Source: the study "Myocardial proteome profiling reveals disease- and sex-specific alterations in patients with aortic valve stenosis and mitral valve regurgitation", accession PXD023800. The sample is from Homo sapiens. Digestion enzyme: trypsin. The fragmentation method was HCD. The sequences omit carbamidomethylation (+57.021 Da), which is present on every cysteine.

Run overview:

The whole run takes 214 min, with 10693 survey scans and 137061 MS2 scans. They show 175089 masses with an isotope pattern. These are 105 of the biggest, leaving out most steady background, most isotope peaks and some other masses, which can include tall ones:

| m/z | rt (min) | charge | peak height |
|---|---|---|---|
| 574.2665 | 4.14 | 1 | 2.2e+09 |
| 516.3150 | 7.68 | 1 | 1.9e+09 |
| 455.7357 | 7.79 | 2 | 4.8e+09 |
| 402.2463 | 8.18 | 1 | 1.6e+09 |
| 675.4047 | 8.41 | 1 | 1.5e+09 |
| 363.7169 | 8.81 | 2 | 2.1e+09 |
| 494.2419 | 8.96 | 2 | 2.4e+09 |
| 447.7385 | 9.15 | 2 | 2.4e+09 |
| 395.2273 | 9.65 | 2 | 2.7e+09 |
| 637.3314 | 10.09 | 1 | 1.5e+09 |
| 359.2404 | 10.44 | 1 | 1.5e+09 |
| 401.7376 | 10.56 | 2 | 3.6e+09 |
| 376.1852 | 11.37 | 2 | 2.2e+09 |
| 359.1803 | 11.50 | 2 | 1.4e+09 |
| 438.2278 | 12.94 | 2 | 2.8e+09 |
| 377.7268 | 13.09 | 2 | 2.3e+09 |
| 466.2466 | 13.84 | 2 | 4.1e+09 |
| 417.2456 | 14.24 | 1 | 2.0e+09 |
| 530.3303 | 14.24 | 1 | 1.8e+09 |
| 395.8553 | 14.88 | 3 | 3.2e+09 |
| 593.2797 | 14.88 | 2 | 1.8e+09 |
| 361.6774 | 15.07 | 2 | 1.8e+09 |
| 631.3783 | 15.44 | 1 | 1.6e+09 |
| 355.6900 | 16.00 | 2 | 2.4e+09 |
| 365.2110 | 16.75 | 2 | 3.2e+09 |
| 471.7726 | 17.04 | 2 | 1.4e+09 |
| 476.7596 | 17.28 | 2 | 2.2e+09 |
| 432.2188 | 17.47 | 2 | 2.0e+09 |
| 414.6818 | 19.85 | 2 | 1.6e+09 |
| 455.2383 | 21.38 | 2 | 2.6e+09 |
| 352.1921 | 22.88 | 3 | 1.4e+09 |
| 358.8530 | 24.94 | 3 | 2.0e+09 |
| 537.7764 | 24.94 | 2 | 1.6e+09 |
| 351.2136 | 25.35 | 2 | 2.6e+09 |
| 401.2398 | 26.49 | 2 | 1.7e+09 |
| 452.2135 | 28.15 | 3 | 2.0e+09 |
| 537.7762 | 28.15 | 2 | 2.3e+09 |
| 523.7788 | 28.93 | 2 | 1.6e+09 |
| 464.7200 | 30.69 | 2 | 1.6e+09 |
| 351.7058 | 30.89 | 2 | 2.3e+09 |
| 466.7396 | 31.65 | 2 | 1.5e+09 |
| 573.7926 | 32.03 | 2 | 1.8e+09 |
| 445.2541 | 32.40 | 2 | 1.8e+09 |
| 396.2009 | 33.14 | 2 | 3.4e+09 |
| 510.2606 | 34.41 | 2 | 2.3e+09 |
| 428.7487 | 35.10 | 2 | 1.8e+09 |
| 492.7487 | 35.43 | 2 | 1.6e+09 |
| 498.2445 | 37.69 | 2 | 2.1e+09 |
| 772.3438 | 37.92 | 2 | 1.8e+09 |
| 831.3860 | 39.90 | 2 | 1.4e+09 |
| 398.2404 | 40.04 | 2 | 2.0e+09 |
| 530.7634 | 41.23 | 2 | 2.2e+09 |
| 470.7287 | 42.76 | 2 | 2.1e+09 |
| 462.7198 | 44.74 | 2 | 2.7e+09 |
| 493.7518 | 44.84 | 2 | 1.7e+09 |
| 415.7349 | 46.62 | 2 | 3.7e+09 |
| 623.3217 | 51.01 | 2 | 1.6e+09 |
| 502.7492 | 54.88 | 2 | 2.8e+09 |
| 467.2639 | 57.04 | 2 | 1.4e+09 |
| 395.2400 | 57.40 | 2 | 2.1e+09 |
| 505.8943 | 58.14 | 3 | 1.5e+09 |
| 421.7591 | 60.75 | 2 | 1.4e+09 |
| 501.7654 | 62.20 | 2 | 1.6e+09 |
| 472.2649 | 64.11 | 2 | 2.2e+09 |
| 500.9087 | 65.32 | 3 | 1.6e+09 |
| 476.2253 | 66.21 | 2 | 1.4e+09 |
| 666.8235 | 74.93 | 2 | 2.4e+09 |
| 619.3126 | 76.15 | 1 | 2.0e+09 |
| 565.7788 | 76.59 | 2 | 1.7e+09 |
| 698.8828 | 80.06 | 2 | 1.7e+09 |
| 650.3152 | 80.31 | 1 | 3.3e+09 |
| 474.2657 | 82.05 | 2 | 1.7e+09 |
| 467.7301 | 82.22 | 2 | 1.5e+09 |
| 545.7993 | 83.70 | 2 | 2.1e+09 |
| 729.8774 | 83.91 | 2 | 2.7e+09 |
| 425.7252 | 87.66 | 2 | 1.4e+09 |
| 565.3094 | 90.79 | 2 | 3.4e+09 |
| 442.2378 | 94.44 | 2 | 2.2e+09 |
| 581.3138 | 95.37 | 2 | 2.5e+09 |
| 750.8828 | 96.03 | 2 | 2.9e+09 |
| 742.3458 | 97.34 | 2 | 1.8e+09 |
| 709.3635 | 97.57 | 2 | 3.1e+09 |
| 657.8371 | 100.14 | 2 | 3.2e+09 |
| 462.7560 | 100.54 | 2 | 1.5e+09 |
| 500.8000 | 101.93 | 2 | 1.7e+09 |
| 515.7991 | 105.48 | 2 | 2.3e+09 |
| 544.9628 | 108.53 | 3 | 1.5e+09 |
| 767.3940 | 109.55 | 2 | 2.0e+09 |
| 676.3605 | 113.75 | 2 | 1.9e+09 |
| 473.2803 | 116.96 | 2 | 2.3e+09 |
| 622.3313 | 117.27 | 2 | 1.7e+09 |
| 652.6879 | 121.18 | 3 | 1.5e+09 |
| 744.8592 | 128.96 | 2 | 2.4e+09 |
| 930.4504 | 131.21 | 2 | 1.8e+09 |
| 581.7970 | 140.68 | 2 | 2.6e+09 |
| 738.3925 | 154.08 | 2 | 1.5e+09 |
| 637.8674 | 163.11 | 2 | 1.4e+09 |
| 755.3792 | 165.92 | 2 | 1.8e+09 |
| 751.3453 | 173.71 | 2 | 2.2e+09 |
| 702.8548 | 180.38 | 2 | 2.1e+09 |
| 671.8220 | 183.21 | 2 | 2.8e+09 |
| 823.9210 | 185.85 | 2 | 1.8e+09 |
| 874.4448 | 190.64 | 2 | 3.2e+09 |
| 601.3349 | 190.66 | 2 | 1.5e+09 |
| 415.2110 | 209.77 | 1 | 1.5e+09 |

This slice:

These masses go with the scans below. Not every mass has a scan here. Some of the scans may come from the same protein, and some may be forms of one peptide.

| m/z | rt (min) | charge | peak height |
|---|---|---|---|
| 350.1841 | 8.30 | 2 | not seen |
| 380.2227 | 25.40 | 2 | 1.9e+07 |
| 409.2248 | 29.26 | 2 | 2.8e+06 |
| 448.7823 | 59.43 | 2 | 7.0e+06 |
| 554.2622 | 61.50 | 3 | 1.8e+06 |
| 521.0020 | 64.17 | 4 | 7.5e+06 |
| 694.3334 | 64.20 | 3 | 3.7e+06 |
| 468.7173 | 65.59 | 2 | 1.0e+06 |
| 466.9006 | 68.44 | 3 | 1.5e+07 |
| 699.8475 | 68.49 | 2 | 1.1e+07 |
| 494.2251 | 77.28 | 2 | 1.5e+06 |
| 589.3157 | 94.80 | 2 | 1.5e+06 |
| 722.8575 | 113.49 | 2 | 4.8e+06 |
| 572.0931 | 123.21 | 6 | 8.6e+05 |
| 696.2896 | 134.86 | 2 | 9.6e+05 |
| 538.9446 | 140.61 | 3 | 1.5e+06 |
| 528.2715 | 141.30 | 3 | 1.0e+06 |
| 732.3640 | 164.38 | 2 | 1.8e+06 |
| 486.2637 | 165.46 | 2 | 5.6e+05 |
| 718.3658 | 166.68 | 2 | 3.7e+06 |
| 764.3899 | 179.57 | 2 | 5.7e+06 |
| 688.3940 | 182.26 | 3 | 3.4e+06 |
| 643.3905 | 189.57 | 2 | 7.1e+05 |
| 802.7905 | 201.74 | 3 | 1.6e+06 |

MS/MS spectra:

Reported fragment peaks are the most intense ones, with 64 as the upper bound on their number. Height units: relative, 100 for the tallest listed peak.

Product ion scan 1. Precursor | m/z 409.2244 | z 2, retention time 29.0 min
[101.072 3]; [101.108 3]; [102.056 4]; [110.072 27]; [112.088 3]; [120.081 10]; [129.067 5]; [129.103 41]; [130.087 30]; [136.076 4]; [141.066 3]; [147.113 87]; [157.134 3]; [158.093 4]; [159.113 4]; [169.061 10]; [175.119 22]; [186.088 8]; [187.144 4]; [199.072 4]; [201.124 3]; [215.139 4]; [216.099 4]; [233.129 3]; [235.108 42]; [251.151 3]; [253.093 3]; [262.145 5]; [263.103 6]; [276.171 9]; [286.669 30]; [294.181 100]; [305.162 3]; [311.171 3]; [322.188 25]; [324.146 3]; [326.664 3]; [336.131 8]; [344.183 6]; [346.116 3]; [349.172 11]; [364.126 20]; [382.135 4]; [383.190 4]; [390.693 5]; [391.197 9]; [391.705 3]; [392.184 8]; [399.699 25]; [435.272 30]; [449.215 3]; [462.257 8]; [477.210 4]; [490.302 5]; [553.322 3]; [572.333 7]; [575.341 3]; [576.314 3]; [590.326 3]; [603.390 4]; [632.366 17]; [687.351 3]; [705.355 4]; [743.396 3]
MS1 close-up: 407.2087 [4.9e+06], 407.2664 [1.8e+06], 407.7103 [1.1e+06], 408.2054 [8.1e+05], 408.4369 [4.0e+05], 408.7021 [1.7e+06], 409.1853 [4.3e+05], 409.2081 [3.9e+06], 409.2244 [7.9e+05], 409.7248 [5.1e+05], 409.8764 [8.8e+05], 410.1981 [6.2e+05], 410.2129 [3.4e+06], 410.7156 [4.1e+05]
Assignments:
147.113	y(1)
349.172	y(3)
462.257	y(4)
575.341	y(5)
632.366	y(6)
186.088	b(2)
129.103	y(1)-H2O
130.087	y(1)-NH3
743.396	y(7)-NH3
169.061	b(2)-NH3
158.093	a(2)
101.072	immonium Q
101.108	immonium K
Top candidate: GQGLLSDK [firm, 99%]
Protein: Serine/threonine/tyrosine-interacting-like protein 2 (STYXL2, Q5VZP5)

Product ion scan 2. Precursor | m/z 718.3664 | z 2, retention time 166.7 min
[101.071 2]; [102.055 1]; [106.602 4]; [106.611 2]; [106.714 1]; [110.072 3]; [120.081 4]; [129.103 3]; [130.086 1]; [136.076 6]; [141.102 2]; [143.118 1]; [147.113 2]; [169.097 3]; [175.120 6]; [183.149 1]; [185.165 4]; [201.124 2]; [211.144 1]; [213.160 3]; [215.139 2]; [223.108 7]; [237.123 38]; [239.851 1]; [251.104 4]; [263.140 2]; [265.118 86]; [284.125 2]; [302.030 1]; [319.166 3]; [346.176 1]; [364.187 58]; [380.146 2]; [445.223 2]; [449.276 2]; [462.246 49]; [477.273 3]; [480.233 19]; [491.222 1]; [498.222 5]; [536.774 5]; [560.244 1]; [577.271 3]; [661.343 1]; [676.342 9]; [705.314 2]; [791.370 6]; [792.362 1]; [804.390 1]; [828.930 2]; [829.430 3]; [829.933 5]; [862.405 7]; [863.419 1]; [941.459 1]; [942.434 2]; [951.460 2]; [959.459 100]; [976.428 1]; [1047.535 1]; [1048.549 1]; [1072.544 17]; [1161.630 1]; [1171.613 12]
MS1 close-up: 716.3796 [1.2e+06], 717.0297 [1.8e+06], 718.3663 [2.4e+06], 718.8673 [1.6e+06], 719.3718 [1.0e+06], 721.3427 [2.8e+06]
Assignments:
175.120	y(1)
462.246	y(3)
577.271	y(4)
676.342	y(5)
791.370	y(6)
862.405	y(7)
959.459	y(8)
480.233	y(8)++
1072.544	y(9)
536.774	y(9)++
1171.613	y(10)
265.118	b(2)
364.187	b(3)
477.273	b(4)
445.223	y(3)-NH3
560.244	y(4)-NH3
942.434	y(8)-NH3
346.176	b(3)-H2O
237.123	a(2)
449.276	a(4)
141.102	internal PA-CO
169.097	internal PA
183.149	internal LP-CO
185.165	internal VL-CO
211.144	internal LP
213.160	internal VL
263.140	internal YV
284.125	internal PAD
498.222	internal PADVD
136.076	immonium Y
Top candidate: TYVLPADVDPW(kyn)R [good, 90%]
Protein: Heat shock protein beta-2 (HSPB2, Q16082)

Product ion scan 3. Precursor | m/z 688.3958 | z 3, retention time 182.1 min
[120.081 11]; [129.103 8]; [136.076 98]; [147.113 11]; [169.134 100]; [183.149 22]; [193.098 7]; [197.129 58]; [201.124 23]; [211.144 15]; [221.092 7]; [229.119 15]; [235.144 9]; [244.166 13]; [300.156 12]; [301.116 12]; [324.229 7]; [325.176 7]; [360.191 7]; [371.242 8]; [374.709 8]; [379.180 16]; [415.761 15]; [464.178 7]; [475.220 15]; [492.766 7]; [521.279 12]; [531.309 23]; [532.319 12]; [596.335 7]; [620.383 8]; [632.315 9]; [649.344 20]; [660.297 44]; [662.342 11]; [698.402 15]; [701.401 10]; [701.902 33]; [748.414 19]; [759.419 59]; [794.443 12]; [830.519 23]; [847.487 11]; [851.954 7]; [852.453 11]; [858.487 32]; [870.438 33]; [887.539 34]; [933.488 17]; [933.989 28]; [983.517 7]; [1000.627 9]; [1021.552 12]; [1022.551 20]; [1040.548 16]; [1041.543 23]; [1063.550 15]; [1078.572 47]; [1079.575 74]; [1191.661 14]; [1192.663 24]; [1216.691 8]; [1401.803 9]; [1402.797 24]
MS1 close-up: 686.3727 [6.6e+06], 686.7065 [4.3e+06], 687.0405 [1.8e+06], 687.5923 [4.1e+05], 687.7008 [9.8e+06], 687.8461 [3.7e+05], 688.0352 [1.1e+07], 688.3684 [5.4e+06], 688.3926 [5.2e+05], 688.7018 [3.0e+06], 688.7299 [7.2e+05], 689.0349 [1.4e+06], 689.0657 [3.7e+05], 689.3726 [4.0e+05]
Assignments:
147.113	y(1)
197.129	y(3)++
620.383	y(5)
830.519	y(7)
415.761	y(7)++
887.539	y(8)
1000.627	y(9)
1216.691	y(11)
521.279	b(5)
649.344	b(6)
325.176	b(6)++
748.414	b(7)
374.709	b(7)++
847.487	b(8)
1063.550	b(10)
129.103	y(1)-H2O
632.315	b(6)-NH3
300.156	internal ELG
120.081	immonium F
Top candidate: IHVGNQVVSELGPIVQFVK [firm, 99%]
Protein: Metaxin-2 (MTX2, O75431)

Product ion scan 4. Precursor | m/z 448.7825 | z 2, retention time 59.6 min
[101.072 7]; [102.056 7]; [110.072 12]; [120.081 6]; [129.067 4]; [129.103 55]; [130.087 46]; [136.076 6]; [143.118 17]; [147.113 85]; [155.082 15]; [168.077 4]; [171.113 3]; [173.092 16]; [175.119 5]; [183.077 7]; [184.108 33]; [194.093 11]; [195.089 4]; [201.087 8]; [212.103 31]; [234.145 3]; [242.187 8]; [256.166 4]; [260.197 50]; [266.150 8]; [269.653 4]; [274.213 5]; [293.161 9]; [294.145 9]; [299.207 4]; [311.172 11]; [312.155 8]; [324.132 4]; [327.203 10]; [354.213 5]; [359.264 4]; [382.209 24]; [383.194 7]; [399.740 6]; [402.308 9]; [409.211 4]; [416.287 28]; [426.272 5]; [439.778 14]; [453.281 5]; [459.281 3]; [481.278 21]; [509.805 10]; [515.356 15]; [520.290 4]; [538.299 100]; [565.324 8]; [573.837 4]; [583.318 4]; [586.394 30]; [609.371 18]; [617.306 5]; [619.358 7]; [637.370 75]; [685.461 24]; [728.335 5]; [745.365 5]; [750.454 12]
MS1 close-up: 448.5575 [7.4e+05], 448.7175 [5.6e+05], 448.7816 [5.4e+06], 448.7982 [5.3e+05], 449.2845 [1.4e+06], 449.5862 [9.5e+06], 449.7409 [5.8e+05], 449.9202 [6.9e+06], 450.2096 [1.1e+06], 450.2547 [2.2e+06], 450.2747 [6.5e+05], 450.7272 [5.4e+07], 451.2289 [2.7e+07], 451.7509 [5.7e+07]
Assignments:
147.113	y(1)
260.197	y(2)
359.264	y(3)
586.394	y(5)
183.077	b(2)
311.172	b(3)
538.299	b(5)
269.653	b(5)++
637.370	b(6)
750.454	b(7)
129.103	y(1)-H2O
130.087	y(1)-NH3
242.187	y(2)-H2O
293.161	b(3)-H2O
294.145	b(3)-NH3
520.290	b(5)-H2O
619.358	b(6)-H2O
155.082	a(2)
609.371	a(6)
439.778	precursor-H2O++
327.203	internal NIV
101.072	immonium Q
Top candidate: (pyro)-QAKNIVLK [fair, 70%]
Protein: Transmembrane channel-like protein 3 (TMC3, Q7Z5M5), if the peptide is right

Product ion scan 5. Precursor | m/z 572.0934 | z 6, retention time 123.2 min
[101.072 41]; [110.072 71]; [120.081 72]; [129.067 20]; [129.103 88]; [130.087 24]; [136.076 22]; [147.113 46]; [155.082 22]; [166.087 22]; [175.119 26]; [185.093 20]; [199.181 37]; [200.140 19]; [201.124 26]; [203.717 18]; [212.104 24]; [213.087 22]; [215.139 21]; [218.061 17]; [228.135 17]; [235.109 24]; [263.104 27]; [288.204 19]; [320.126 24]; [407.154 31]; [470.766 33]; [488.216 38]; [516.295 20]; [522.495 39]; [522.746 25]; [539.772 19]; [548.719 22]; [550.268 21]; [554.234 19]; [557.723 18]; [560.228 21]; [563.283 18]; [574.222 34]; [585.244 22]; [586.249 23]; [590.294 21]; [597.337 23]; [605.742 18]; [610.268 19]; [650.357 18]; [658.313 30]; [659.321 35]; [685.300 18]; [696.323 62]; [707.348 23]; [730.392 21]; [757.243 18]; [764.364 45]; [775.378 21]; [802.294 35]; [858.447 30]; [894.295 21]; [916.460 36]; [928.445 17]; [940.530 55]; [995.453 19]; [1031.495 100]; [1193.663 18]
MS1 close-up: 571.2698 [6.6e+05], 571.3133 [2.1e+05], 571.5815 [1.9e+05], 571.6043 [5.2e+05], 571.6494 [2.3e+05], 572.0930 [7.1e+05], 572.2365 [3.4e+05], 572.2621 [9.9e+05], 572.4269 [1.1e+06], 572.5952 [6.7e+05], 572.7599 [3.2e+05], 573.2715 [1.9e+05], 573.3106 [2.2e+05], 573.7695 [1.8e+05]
Assignments:
147.113	y(1)
730.392	y(6)
940.530	y(8)
470.766	y(8)++
1193.663	y(11)
597.337	y(11)++
995.453	y(17)++
696.323	y(18)+++
218.061	b(2)
802.294	b(7)
557.723	b(10)++
129.103	y(1)-H2O
130.087	y(1)-NH3
548.719	b(10)-H2O++
605.742	b(11)-H2O++
757.243	internal PDSCCH
101.072	immonium Q
110.072	immonium H
120.081	immonium F
Top candidate: GCGQHFDPNTNLPDSCCHHPGVPIFHDALK [good, 90%]
Protein: Integrin beta-1-binding protein 2 (ITGB1BP2, Q9UKP3)

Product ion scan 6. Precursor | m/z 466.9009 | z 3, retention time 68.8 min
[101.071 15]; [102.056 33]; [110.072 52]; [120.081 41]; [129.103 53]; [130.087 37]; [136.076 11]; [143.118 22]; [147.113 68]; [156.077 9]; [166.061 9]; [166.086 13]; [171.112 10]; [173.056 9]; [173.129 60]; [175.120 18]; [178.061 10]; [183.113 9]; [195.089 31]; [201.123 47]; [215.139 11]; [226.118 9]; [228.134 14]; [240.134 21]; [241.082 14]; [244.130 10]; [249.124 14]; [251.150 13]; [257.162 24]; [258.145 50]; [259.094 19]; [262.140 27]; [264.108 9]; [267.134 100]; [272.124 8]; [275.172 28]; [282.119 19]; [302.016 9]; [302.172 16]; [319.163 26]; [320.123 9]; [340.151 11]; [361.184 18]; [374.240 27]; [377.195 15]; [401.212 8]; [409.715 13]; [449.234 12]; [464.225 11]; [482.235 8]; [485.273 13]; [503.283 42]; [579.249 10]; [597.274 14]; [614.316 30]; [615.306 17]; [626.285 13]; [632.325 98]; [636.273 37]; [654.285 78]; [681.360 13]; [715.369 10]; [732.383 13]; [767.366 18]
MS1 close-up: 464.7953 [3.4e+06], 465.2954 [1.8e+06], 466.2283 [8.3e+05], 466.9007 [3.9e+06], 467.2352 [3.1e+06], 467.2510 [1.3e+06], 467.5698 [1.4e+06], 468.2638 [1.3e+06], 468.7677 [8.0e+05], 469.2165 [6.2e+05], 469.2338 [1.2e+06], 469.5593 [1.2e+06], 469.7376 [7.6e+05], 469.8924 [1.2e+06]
Assignments:
147.113	y(1)
275.172	y(2)
374.240	y(3)
503.283	y(4)
632.325	y(5)
195.089	b(2)
282.119	b(3)
482.235	b(5)
654.285	b(7)
767.366	b(8)
129.103	y(1)-H2O
130.087	y(1)-NH3
257.162	y(2)-H2O
258.145	y(2)-NH3
485.273	y(4)-H2O
614.316	y(5)-H2O
264.108	b(3)-H2O
377.195	b(4)-H2O
464.225	b(5)-H2O
579.249	b(6)-H2O
636.273	b(7)-H2O
626.285	a(7)
143.118	internal GL-CO
171.112	internal GL
173.056	internal DG
173.129	internal SL-CO
183.113	internal SL-H2O
201.123	internal SL
228.134	internal VQ
241.082	internal EE-H2O
259.094	internal EE
101.071	immonium Q
102.056	immonium E
110.072	immonium H
Top candidate: GHSLSDGLEEVQK [firm, 99%]
Protein: Metaxin-2 (MTX2, O75431)

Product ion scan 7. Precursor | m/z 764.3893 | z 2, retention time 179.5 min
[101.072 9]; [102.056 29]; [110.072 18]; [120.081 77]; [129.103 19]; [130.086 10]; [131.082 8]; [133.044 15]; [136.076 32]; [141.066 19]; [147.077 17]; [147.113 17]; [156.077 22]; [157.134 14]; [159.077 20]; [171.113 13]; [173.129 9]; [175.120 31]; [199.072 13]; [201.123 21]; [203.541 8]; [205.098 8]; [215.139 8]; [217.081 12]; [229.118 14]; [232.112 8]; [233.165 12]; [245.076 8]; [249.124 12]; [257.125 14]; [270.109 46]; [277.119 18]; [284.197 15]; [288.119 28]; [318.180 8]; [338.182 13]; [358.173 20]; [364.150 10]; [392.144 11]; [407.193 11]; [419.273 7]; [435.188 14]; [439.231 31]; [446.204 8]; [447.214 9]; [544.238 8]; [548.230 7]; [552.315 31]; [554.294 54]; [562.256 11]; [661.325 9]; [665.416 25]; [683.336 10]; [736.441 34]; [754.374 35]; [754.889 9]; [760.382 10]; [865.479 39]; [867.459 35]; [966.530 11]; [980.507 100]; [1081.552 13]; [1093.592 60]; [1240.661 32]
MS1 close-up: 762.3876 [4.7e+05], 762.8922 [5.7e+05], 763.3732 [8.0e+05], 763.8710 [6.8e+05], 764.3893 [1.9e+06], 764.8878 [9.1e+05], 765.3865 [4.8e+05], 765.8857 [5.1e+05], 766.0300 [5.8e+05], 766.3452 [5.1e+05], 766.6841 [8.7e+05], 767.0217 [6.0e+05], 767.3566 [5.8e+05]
Assignments:
175.120	y(1)
338.182	y(2)
439.231	y(3)
552.315	y(4)
736.441	y(6)
865.479	y(7)
980.507	y(8)
1093.592	y(9)
1240.661	y(10)
159.077	b(2)
288.119	b(3)
435.188	b(4)
141.066	b(2)-H2O
270.109	b(3)-H2O
131.082	a(2)
407.193	a(4)
199.072	internal SE-H2O
201.123	internal LD-CO
215.139	internal LT
217.081	internal SE
229.118	internal LD
245.076	internal DE
249.124	internal EF-CO
277.119	internal EF
364.150	internal SEF
102.056	immonium E
120.081	immonium F
136.076	immonium Y
Top candidate: ASEFLDEALLTYR [firm, 99%]
Protein: Serine/threonine/tyrosine-interacting-like protein 2 (STYXL2, Q5VZP5)

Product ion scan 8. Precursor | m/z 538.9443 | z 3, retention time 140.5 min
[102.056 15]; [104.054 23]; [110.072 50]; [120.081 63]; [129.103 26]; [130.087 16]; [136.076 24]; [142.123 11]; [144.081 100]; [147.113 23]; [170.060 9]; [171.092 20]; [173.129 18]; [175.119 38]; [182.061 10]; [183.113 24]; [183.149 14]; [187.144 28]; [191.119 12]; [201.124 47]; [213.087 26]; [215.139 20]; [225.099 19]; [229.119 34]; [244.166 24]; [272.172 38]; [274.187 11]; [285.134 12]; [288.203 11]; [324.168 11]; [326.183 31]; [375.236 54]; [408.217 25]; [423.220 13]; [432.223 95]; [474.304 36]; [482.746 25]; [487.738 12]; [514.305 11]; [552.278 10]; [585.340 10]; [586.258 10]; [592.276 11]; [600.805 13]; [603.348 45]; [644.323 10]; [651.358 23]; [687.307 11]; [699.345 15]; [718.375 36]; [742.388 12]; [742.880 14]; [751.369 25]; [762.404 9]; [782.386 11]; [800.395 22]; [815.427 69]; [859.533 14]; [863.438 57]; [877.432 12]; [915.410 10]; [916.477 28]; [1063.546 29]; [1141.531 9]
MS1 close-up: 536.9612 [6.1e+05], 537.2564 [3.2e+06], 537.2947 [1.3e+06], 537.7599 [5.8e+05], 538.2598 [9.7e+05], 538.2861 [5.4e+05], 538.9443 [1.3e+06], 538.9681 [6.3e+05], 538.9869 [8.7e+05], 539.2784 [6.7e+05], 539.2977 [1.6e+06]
Assignments:
175.119	y(1)
274.187	y(2)
375.236	y(3)
474.304	y(4)
603.348	y(5)
718.375	y(6)
815.427	y(7)
408.217	y(7)++
916.477	y(8)
1063.546	y(9)
600.805	y(10)++
644.323	y(11)++
751.369	y(13)++
229.119	b(2)
552.278	b(5)
699.345	b(6)
800.395	b(7)
585.340	y(5)-H2O
782.386	b(7)-H2O
201.124	a(2)
213.087	internal PD
225.099	internal SH
285.134	internal HF
324.168	internal VSH
102.056	immonium E
110.072	immonium H
120.081	immonium F
Top candidate: LDVSHFTPDEVTVR [firm, 99%]
Protein: Heat shock protein beta-2 (HSPB2, Q16082)

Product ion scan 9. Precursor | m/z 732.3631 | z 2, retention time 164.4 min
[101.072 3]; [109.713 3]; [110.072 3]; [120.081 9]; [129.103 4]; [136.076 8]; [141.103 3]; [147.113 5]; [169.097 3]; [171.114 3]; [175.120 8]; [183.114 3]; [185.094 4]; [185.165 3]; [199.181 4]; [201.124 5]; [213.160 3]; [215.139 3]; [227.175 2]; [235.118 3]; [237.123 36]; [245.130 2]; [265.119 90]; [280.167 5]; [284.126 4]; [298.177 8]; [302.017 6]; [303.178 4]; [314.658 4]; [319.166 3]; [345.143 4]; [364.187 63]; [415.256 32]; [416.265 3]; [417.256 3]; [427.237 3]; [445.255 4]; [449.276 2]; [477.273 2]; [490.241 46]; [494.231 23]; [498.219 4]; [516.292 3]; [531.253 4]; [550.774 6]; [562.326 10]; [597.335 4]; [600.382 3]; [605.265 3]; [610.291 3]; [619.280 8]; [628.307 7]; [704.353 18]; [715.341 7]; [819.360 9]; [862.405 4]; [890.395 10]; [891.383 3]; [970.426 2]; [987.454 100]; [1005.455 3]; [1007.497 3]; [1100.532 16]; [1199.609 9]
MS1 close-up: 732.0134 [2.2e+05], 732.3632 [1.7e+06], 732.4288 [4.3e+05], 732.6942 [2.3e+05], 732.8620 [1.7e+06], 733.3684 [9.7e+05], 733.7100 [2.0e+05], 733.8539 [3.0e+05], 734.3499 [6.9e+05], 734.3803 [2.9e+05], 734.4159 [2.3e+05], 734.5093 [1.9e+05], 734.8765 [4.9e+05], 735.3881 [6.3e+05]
Compared with scan 2, this peptide measures about 27.99 Da heavier. Shared peaks include scan 2's b(2), b(3), b(4) and y(1). Shifted by that mass: that scan's y(3) to 490.241, y(4) to 605.265, y(6) to 819.360, y(7) to 890.395, y(8) to 987.454.
Assignments:
175.120	y(1)
490.241	y(3)
605.265	y(4)
819.360	y(6)
890.395	y(7)
987.454	y(8)
494.231	y(8)++
1100.532	y(9)
550.774	y(9)++
1199.609	y(10)
265.119	b(2)
364.187	b(3)
477.273	b(4)
970.426	y(8)-NH3
237.123	a(2)
449.276	a(4)
141.103	internal PA-CO
169.097	internal PA
185.165	internal VL-CO
213.160	internal VL
284.126	internal PAD
498.219	internal PADVD
136.076	immonium Y
Top candidate: TYVLPADVDPW(diox)R [good, 90%]
Protein: Heat shock protein beta-2 (HSPB2, Q16082)

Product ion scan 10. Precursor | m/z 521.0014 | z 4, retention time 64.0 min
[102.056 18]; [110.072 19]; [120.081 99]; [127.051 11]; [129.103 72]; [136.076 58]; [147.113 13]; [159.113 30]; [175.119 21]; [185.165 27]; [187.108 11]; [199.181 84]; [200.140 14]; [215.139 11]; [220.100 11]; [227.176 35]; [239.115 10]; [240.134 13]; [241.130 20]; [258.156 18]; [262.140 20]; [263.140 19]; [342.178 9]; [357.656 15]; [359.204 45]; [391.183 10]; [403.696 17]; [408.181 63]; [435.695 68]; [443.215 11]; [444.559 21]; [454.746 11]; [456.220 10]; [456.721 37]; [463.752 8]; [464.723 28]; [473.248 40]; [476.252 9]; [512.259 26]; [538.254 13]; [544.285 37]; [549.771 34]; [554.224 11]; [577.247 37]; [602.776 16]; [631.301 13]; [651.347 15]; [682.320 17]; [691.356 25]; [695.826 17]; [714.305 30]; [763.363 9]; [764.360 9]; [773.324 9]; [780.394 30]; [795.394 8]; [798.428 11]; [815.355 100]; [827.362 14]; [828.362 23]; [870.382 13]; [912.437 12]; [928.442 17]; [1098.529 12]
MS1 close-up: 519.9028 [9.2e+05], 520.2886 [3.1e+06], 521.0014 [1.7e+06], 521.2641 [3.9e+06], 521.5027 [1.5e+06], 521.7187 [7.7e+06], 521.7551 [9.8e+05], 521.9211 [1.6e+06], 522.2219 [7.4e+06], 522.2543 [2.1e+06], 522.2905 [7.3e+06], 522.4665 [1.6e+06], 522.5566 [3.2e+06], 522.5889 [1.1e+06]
Assignments:
175.119	y(1)
359.204	y(3)
473.248	y(4)
544.285	y(5)
691.356	y(6)
187.108	b(2)
1098.529	b(11)
549.771	b(11)++
631.301	b(12)++
695.826	b(13)++
342.178	y(3)-NH3
456.220	y(4)-NH3
159.113	a(2)
443.215	internal PHAH
102.056	immonium E
110.072	immonium H
120.081	immonium F
136.076	immonium Y
Top candidate: SVPHAHPATAEYEFANPSR [good, 90%]
Protein: Heat shock protein beta-2 (HSPB2, Q16082)

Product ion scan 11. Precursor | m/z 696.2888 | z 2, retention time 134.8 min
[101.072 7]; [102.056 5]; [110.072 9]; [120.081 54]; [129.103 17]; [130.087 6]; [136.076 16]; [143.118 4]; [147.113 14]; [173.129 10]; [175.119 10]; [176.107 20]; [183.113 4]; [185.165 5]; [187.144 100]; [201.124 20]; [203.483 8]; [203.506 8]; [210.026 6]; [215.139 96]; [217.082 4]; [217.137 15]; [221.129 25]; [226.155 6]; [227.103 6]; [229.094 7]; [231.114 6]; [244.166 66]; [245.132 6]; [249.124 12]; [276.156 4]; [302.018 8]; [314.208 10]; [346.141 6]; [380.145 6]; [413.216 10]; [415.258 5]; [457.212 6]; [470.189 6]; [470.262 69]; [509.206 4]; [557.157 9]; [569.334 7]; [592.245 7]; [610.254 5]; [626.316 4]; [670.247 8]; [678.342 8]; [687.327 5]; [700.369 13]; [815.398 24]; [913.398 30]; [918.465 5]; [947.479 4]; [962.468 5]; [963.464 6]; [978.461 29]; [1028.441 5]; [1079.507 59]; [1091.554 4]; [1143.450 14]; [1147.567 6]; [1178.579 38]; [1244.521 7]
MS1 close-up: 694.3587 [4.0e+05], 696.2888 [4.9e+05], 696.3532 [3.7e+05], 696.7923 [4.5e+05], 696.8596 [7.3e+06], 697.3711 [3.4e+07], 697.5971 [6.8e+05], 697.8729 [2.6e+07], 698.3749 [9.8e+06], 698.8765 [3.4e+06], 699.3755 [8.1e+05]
Assignments:
175.119	y(1)
913.398	y(7)
457.212	y(7)++
1028.441	y(8)
1143.450	y(9)
1244.521	y(10)
249.124	b(2)
231.114	b(2)-H2O
346.141	b(3)-H2O
221.129	a(2)
110.072	immonium H
120.081	immonium F
136.076	immonium Y
Top candidate: FTDDFSYGM(ox)HR [fair, 70%]
Protein: Methionine-R-sulfoxide reductase B3 (MSRB3, Q8IXL7), if the peptide is right

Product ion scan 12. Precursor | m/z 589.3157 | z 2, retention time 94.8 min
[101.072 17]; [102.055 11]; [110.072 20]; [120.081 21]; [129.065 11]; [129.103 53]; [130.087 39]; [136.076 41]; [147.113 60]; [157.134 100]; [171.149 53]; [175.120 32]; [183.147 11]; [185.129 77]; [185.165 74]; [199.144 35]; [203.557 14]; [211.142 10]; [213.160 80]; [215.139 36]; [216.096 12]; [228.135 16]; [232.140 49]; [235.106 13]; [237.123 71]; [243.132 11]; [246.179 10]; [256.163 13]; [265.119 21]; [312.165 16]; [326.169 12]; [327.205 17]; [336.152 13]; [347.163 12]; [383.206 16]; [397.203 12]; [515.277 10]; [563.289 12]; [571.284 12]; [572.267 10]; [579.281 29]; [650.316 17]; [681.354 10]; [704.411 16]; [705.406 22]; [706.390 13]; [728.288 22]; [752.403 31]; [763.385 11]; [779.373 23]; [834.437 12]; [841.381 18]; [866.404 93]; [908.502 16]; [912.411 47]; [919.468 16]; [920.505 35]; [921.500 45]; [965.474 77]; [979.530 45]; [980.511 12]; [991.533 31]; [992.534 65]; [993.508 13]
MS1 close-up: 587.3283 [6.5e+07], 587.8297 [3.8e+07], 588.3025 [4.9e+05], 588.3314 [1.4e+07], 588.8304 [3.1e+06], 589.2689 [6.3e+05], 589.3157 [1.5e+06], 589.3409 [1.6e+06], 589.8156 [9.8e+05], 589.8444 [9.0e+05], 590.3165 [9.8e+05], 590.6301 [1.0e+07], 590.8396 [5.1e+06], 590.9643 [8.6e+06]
Assignments:
175.120	y(1)
779.373	y(7)
866.404	y(8)
965.474	y(9)
213.160	b(2)
185.165	a(2)
102.055	immonium E
Top candidate: VLVSSEMGISR [firm, 99%]
Protein: Serine/threonine/tyrosine-interacting-like protein 2 (STYXL2, Q5VZP5)

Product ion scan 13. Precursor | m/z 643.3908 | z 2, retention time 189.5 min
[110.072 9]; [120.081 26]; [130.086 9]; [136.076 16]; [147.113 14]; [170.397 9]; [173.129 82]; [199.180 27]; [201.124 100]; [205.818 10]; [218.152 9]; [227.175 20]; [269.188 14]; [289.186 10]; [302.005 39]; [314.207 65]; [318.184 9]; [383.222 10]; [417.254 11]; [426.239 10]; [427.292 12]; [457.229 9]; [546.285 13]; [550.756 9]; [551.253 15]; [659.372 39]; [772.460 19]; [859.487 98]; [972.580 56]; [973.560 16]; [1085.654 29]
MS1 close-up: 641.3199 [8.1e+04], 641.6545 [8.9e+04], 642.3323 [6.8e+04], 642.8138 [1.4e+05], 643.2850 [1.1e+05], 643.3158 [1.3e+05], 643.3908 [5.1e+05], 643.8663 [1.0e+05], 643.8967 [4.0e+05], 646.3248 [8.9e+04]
Assignments:
147.113	y(1)
218.152	y(2)
289.186	y(3)
417.254	y(4)
546.285	y(5)
659.372	y(6)
772.460	y(7)
859.487	y(8)
972.580	y(9)
1085.654	y(10)
201.124	b(2)
314.207	b(3)
427.292	b(4)
130.086	y(1)-NH3
173.129	a(2)
199.180	internal II-CO
227.175	internal II
Top candidate: SIILSILEQAAK [firm, 99%]
Protein: Glutathione S-transferase theta-2B (GSTT2B, P0CG30) (or a close relative)

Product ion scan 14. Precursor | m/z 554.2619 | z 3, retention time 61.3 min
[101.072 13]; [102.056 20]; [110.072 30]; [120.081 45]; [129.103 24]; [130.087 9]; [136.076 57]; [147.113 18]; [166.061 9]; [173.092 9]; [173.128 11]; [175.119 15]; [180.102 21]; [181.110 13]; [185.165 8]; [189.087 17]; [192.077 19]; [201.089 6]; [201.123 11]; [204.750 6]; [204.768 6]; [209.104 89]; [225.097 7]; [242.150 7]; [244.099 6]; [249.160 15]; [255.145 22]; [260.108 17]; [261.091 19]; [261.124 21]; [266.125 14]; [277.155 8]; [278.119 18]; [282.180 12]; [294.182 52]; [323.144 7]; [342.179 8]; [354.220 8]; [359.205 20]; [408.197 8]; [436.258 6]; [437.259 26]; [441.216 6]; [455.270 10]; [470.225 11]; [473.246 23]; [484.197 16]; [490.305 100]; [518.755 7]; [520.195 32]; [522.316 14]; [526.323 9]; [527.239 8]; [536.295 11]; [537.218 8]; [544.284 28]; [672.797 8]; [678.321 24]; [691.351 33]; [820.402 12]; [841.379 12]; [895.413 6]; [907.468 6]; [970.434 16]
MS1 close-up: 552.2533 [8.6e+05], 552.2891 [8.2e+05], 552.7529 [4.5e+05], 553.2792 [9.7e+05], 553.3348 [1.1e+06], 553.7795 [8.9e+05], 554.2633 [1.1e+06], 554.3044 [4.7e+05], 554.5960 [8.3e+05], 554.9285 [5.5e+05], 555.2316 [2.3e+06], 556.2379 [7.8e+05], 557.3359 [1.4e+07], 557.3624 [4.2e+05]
Relative to scan 10, this peptide measures about 420.21 Da lighter. Recurring here: that scan's y(1), y(3), y(4), y(5) and y(6). Moved by the same mass: that scan's b(11) to 678.321 (b(7) here).
Assignments:
175.119	y(1)
359.205	y(3)
180.102	y(3)++
473.246	y(4)
544.284	y(5)
691.351	y(6)
820.402	y(7)
209.104	b(2)
678.321	b(7)
841.379	b(8)
970.434	b(9)
342.179	y(3)-NH3
181.110	a(2)
470.225	internal PATAE
102.056	immonium E
110.072	immonium H
120.081	immonium F
136.076	immonium Y
Top candidate: AHPATAEYEFANPSR [firm, 99%]
Protein: Heat shock protein beta-2 (HSPB2, Q16082)

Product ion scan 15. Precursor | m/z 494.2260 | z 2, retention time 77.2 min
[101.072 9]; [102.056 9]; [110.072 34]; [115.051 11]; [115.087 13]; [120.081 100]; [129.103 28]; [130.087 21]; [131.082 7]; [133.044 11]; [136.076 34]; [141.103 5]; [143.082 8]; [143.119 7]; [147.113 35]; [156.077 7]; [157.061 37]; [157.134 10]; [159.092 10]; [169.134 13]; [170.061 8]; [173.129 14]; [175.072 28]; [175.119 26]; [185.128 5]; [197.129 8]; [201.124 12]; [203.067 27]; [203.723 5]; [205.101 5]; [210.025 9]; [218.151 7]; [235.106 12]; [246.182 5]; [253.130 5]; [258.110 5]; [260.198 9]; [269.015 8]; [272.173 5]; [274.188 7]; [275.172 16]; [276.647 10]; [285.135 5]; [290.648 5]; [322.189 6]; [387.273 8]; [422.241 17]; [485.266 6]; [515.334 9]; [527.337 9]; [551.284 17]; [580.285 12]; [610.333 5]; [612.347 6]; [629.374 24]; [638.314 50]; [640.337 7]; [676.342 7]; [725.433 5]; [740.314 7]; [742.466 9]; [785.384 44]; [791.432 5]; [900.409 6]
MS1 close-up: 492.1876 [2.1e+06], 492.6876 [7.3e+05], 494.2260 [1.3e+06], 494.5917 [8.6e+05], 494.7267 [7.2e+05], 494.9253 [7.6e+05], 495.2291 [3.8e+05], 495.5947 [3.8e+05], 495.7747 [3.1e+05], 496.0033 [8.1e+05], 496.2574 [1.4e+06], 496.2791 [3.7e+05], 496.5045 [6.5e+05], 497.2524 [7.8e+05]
Assignments:
147.113	y(1)
218.151	y(2)
275.172	y(3)
422.241	y(4)
551.284	y(5)
638.314	y(6)
785.384	y(7)
900.409	y(8)
203.067	b(2)
129.103	y(1)-H2O
130.087	y(1)-NH3
201.124	y(2)-NH3
175.072	a(2)
235.106	internal FS
102.056	immonium E
120.081	immonium F
Top candidate: SDFSEFGAK [firm, 99%]
Protein: Serine/threonine/tyrosine-interacting-like protein 2 (STYXL2, Q5VZP5)

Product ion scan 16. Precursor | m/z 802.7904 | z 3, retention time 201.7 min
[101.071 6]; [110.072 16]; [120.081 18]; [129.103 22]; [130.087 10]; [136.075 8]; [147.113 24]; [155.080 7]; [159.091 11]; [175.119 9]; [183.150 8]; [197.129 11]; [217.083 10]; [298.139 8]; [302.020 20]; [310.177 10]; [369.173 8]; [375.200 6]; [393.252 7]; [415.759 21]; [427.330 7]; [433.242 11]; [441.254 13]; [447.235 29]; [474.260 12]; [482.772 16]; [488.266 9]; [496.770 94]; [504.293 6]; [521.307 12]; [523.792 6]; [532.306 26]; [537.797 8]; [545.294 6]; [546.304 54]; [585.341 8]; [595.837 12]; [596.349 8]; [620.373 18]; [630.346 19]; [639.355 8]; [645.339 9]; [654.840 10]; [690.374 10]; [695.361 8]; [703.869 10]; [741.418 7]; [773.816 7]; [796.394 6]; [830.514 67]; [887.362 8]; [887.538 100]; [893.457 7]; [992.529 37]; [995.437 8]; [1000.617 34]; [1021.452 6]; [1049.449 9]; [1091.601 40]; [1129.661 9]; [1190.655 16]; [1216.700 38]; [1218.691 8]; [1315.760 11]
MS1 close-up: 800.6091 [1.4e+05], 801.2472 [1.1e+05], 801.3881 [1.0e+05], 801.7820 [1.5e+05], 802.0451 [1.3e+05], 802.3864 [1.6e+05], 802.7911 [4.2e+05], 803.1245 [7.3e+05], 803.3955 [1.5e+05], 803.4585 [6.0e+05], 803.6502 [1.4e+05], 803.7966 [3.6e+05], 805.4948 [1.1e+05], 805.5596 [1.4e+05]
Compared with scan 3, this peptide measures about 343.18 Da heavier. Shared peaks include that scan's y(1), y(5), y(7), y(7)++, y(8), y(9) and y(11). Moved by the same mass, divided by the ion's charge: scan 3's b(6) to 992.529 (b(9) here), b(6)++ to 496.770 (b(9)++ here), b(7) to 1091.601 (b(10) here), b(7)++ to 546.304 (b(10)++ here), b(8) to 1190.655 (b(11) here).
Assignments:
147.113	y(1)
393.252	y(3)
521.307	y(4)
620.373	y(5)
830.514	y(7)
415.759	y(7)++
887.538	y(8)
1000.617	y(9)
1129.661	y(10)
1216.700	y(11)
1315.760	y(12)
197.129	b(2)
992.529	b(9)
496.770	b(9)++
1091.601	b(10)
546.304	b(10)++
1190.655	b(11)
595.837	b(11)++
639.355	b(12)++
703.869	b(13)++
129.103	y(1)-H2O
130.087	y(1)-NH3
537.797	b(10)-NH3++
630.346	b(12)-H2O++
695.361	b(13)-NH3++
155.080	internal GP
217.083	internal SE
375.200	internal VQF
585.341	internal PIVQF
101.071	immonium Q
110.072	immonium H
120.081	immonium F
Top candidate: VPFIHVGNQVVSELGPIVQFVK [firm, 99%]
Protein: Metaxin-2 (MTX2, O75431)

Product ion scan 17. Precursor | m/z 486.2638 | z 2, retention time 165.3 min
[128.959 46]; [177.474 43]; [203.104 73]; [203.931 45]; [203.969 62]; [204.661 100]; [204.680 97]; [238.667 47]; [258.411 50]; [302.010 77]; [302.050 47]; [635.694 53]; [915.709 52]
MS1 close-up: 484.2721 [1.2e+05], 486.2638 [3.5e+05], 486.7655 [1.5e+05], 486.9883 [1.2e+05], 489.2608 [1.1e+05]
Assignments: no ion series assigned
Top candidate: no peptide assigned

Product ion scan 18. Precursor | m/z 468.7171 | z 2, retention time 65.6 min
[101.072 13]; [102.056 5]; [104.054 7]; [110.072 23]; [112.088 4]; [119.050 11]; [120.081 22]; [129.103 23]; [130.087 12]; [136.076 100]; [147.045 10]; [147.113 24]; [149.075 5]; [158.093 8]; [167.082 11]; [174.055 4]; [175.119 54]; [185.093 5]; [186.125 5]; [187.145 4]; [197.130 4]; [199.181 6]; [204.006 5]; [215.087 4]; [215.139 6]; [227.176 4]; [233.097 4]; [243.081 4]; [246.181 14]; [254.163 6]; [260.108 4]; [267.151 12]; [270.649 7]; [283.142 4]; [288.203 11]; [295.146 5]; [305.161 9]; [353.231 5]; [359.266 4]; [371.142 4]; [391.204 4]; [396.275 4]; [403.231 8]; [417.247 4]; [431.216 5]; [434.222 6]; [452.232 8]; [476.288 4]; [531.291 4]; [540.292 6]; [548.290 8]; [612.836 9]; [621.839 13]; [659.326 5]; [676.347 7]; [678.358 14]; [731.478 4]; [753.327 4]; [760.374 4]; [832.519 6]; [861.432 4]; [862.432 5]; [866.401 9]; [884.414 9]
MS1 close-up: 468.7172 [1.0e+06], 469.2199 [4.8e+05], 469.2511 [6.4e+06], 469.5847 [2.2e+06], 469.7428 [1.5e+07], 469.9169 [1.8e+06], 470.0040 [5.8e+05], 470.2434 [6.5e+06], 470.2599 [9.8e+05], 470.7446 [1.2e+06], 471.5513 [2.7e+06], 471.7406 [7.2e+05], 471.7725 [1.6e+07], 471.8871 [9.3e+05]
Assignments:
175.119	y(1)
288.203	y(2)
417.247	y(3)
548.290	y(4)
676.347	y(5)
158.093	y(1)-NH3
659.326	y(5)-NH3
243.081	b(2)-H2O
371.142	b(3)-H2O
102.056	a(1)
233.097	a(2)
101.072	immonium Q
104.054	immonium M
112.088	immonium R-NH3
Top candidate: EMQMELR [firm, 99%]
Protein: Serine/threonine/tyrosine-interacting-like protein 2 (STYXL2, Q5VZP5)

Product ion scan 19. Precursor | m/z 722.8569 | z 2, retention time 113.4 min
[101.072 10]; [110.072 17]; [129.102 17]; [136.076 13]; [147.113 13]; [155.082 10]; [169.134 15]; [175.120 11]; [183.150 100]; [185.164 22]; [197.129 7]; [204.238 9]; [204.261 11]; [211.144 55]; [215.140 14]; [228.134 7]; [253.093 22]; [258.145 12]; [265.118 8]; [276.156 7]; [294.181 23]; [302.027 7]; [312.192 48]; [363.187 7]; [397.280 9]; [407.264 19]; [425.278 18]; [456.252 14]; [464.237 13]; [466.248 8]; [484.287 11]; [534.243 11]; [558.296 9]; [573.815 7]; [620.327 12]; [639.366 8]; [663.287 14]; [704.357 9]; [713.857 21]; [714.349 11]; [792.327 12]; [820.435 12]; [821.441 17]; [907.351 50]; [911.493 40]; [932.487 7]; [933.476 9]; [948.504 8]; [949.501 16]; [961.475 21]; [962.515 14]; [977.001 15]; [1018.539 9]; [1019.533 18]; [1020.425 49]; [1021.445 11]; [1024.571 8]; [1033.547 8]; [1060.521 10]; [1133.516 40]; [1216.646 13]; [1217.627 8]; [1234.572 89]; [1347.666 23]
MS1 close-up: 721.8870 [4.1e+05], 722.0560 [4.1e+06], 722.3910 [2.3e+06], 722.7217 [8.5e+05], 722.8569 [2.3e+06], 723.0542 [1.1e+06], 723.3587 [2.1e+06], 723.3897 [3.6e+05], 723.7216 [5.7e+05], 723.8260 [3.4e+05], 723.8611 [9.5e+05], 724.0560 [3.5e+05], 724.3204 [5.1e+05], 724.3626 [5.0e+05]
Assignments:
147.113	y(1)
276.156	y(2)
534.243	y(4)
663.287	y(5)
792.327	y(6)
907.351	y(7)
1020.425	y(8)
1133.516	y(9)
1234.572	y(10)
1347.666	y(11)
211.144	b(2)
312.192	b(3)
425.278	b(4)
129.102	y(1)-H2O
258.145	y(2)-H2O
294.181	b(3)-H2O
407.264	b(4)-H2O
183.150	a(2)
397.280	a(4)
713.857	precursor-H2O++
714.349	precursor-NH3++
197.129	internal LT-H2O
215.140	internal LT
Top candidate: PLTLIDEEEEEK [firm, 99%]
Protein: Serine/threonine/tyrosine-interacting-like protein 2 (STYXL2, Q5VZP5)

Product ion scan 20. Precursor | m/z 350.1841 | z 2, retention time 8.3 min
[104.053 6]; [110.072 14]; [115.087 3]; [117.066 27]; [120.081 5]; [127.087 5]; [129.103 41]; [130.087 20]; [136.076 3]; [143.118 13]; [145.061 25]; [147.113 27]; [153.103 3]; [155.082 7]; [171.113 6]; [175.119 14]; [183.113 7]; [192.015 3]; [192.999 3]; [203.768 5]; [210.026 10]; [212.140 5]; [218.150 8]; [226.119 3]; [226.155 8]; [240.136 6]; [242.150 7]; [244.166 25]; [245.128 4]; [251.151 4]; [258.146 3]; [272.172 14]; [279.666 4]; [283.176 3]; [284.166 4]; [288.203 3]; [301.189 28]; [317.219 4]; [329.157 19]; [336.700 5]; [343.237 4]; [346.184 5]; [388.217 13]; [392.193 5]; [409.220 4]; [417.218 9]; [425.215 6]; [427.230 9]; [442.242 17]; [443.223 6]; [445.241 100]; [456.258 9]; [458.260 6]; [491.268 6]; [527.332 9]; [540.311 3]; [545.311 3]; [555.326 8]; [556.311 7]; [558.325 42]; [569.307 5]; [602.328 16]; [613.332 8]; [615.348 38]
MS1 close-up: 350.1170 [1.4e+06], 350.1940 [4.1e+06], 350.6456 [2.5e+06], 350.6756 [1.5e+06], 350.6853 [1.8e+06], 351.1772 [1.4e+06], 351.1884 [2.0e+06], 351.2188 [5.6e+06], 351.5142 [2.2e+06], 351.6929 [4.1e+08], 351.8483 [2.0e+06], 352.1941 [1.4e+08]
Assignments: no ion series assigned
Top candidate: unidentified

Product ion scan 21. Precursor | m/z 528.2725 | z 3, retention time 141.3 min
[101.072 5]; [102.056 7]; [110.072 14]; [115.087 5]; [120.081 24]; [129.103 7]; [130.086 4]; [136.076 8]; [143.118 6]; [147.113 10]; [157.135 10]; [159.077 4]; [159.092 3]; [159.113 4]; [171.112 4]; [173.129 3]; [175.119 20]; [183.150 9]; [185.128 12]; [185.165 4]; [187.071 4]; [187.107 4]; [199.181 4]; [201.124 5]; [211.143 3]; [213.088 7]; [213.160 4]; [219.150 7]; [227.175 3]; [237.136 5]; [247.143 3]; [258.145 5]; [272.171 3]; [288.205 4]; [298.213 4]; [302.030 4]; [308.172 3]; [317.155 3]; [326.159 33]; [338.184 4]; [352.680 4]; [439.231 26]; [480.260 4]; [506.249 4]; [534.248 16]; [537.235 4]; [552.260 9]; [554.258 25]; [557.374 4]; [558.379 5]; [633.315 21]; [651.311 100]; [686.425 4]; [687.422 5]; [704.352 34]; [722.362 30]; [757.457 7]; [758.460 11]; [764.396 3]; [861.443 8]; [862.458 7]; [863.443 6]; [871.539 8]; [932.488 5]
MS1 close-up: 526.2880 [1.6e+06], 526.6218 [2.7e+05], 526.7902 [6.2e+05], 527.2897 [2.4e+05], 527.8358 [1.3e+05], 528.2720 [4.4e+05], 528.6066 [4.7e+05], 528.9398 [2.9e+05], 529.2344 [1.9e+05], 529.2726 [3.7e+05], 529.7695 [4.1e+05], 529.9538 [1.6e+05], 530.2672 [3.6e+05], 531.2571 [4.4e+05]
Assignments:
175.119	y(1)
338.184	y(2)
439.231	y(3)
554.258	y(4)
651.311	y(5)
326.159	y(5)++
764.396	y(6)
861.443	y(7)
552.260	b(4)
722.362	b(6)
537.235	y(4)-NH3
534.248	b(4)-H2O
633.315	b(5)-H2O
704.352	b(6)-H2O
352.680	b(6)-H2O++
102.056	a(1)
143.118	internal VA-CO
171.112	internal VA
183.150	internal PL-CO
211.143	internal PL
213.088	internal PD
237.136	internal VH
308.172	internal HVA
110.072	immonium H
136.076	immonium Y
159.092	immonium W
Top candidate: EWVHVAPLPDTYR [firm, 99%]
Protein: 5-phosphohydroxy-L-lysine phospho-lyase (PHYKPL, Q8IUZ5)

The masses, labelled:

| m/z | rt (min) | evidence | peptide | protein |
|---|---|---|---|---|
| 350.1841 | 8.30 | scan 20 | unlabelled | - |
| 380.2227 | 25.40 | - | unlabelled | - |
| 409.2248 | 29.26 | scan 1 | GQGLLSDK | STYXL2 |
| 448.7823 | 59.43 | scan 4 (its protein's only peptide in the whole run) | (pyro)-QAKNIVLK (uncertain) | TMC3, if the peptide is right (rests on one peptide) |
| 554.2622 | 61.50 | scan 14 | AHPATAEYEFANPSR | HSPB2 |
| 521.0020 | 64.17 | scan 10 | SVPHAHPATAEYEFANPSR | HSPB2 |
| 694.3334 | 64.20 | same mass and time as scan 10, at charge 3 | SVPHAHPATAEYEFANPSR | HSPB2 |
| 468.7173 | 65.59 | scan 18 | EMQMELR | STYXL2 |
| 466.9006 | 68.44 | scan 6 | GHSLSDGLEEVQK | MTX2 |
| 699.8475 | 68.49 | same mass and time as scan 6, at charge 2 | GHSLSDGLEEVQK | MTX2 |
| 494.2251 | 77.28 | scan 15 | SDFSEFGAK | STYXL2 |
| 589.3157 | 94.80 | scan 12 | VLVSSEMGISR | STYXL2 |
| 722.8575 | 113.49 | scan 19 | PLTLIDEEEEEK | STYXL2 |
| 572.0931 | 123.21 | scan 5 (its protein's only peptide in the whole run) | GCGQHFDPNTNLPDSCCHHPGVPIFHDALK | ITGB1BP2 (rests on one peptide) |
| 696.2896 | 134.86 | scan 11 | FTDDFSYGM(ox)HR (uncertain) | MSRB3, if the peptide is right |
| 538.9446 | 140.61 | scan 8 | LDVSHFTPDEVTVR | HSPB2 |
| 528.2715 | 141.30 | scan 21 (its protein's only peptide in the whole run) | EWVHVAPLPDTYR | PHYKPL (rests on one peptide) |
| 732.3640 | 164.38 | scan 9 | TYVLPADVDPW(diox)R | HSPB2 |
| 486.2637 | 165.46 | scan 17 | unlabelled | - |
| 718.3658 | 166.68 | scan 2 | TYVLPADVDPW(kyn)R | HSPB2 |
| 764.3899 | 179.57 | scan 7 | ASEFLDEALLTYR | STYXL2 |
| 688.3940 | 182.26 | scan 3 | IHVGNQVVSELGPIVQFVK | MTX2 |
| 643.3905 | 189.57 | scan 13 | SIILSILEQAAK | GSTT2B (or a close relative) |
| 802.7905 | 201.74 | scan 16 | VPFIHVGNQVVSELGPIVQFVK | MTX2 |

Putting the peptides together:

- Scans 1, 7, 12, 15, 18 and 19: 6 peptides of Serine/threonine/tyrosine-interacting-like protein 2 (STYXL2, Q5VZP5). These scans cover residues 206-218, 221-231, 338-349, 357-364, 842-848 and 1077-1085 of its 1158 residues.
- Scans 2, 8, 9, 10 and 14: 4 peptides of Heat shock protein beta-2 (HSPB2, Q16082). These scans cover residues 5-23, 78-91 and 120-131 of its 182 residues.
- Scans 3, 6 and 16: 3 peptides of Metaxin-2 (MTX2, O75431). These scans cover residues 72-93 and 96-108 of its 263 residues.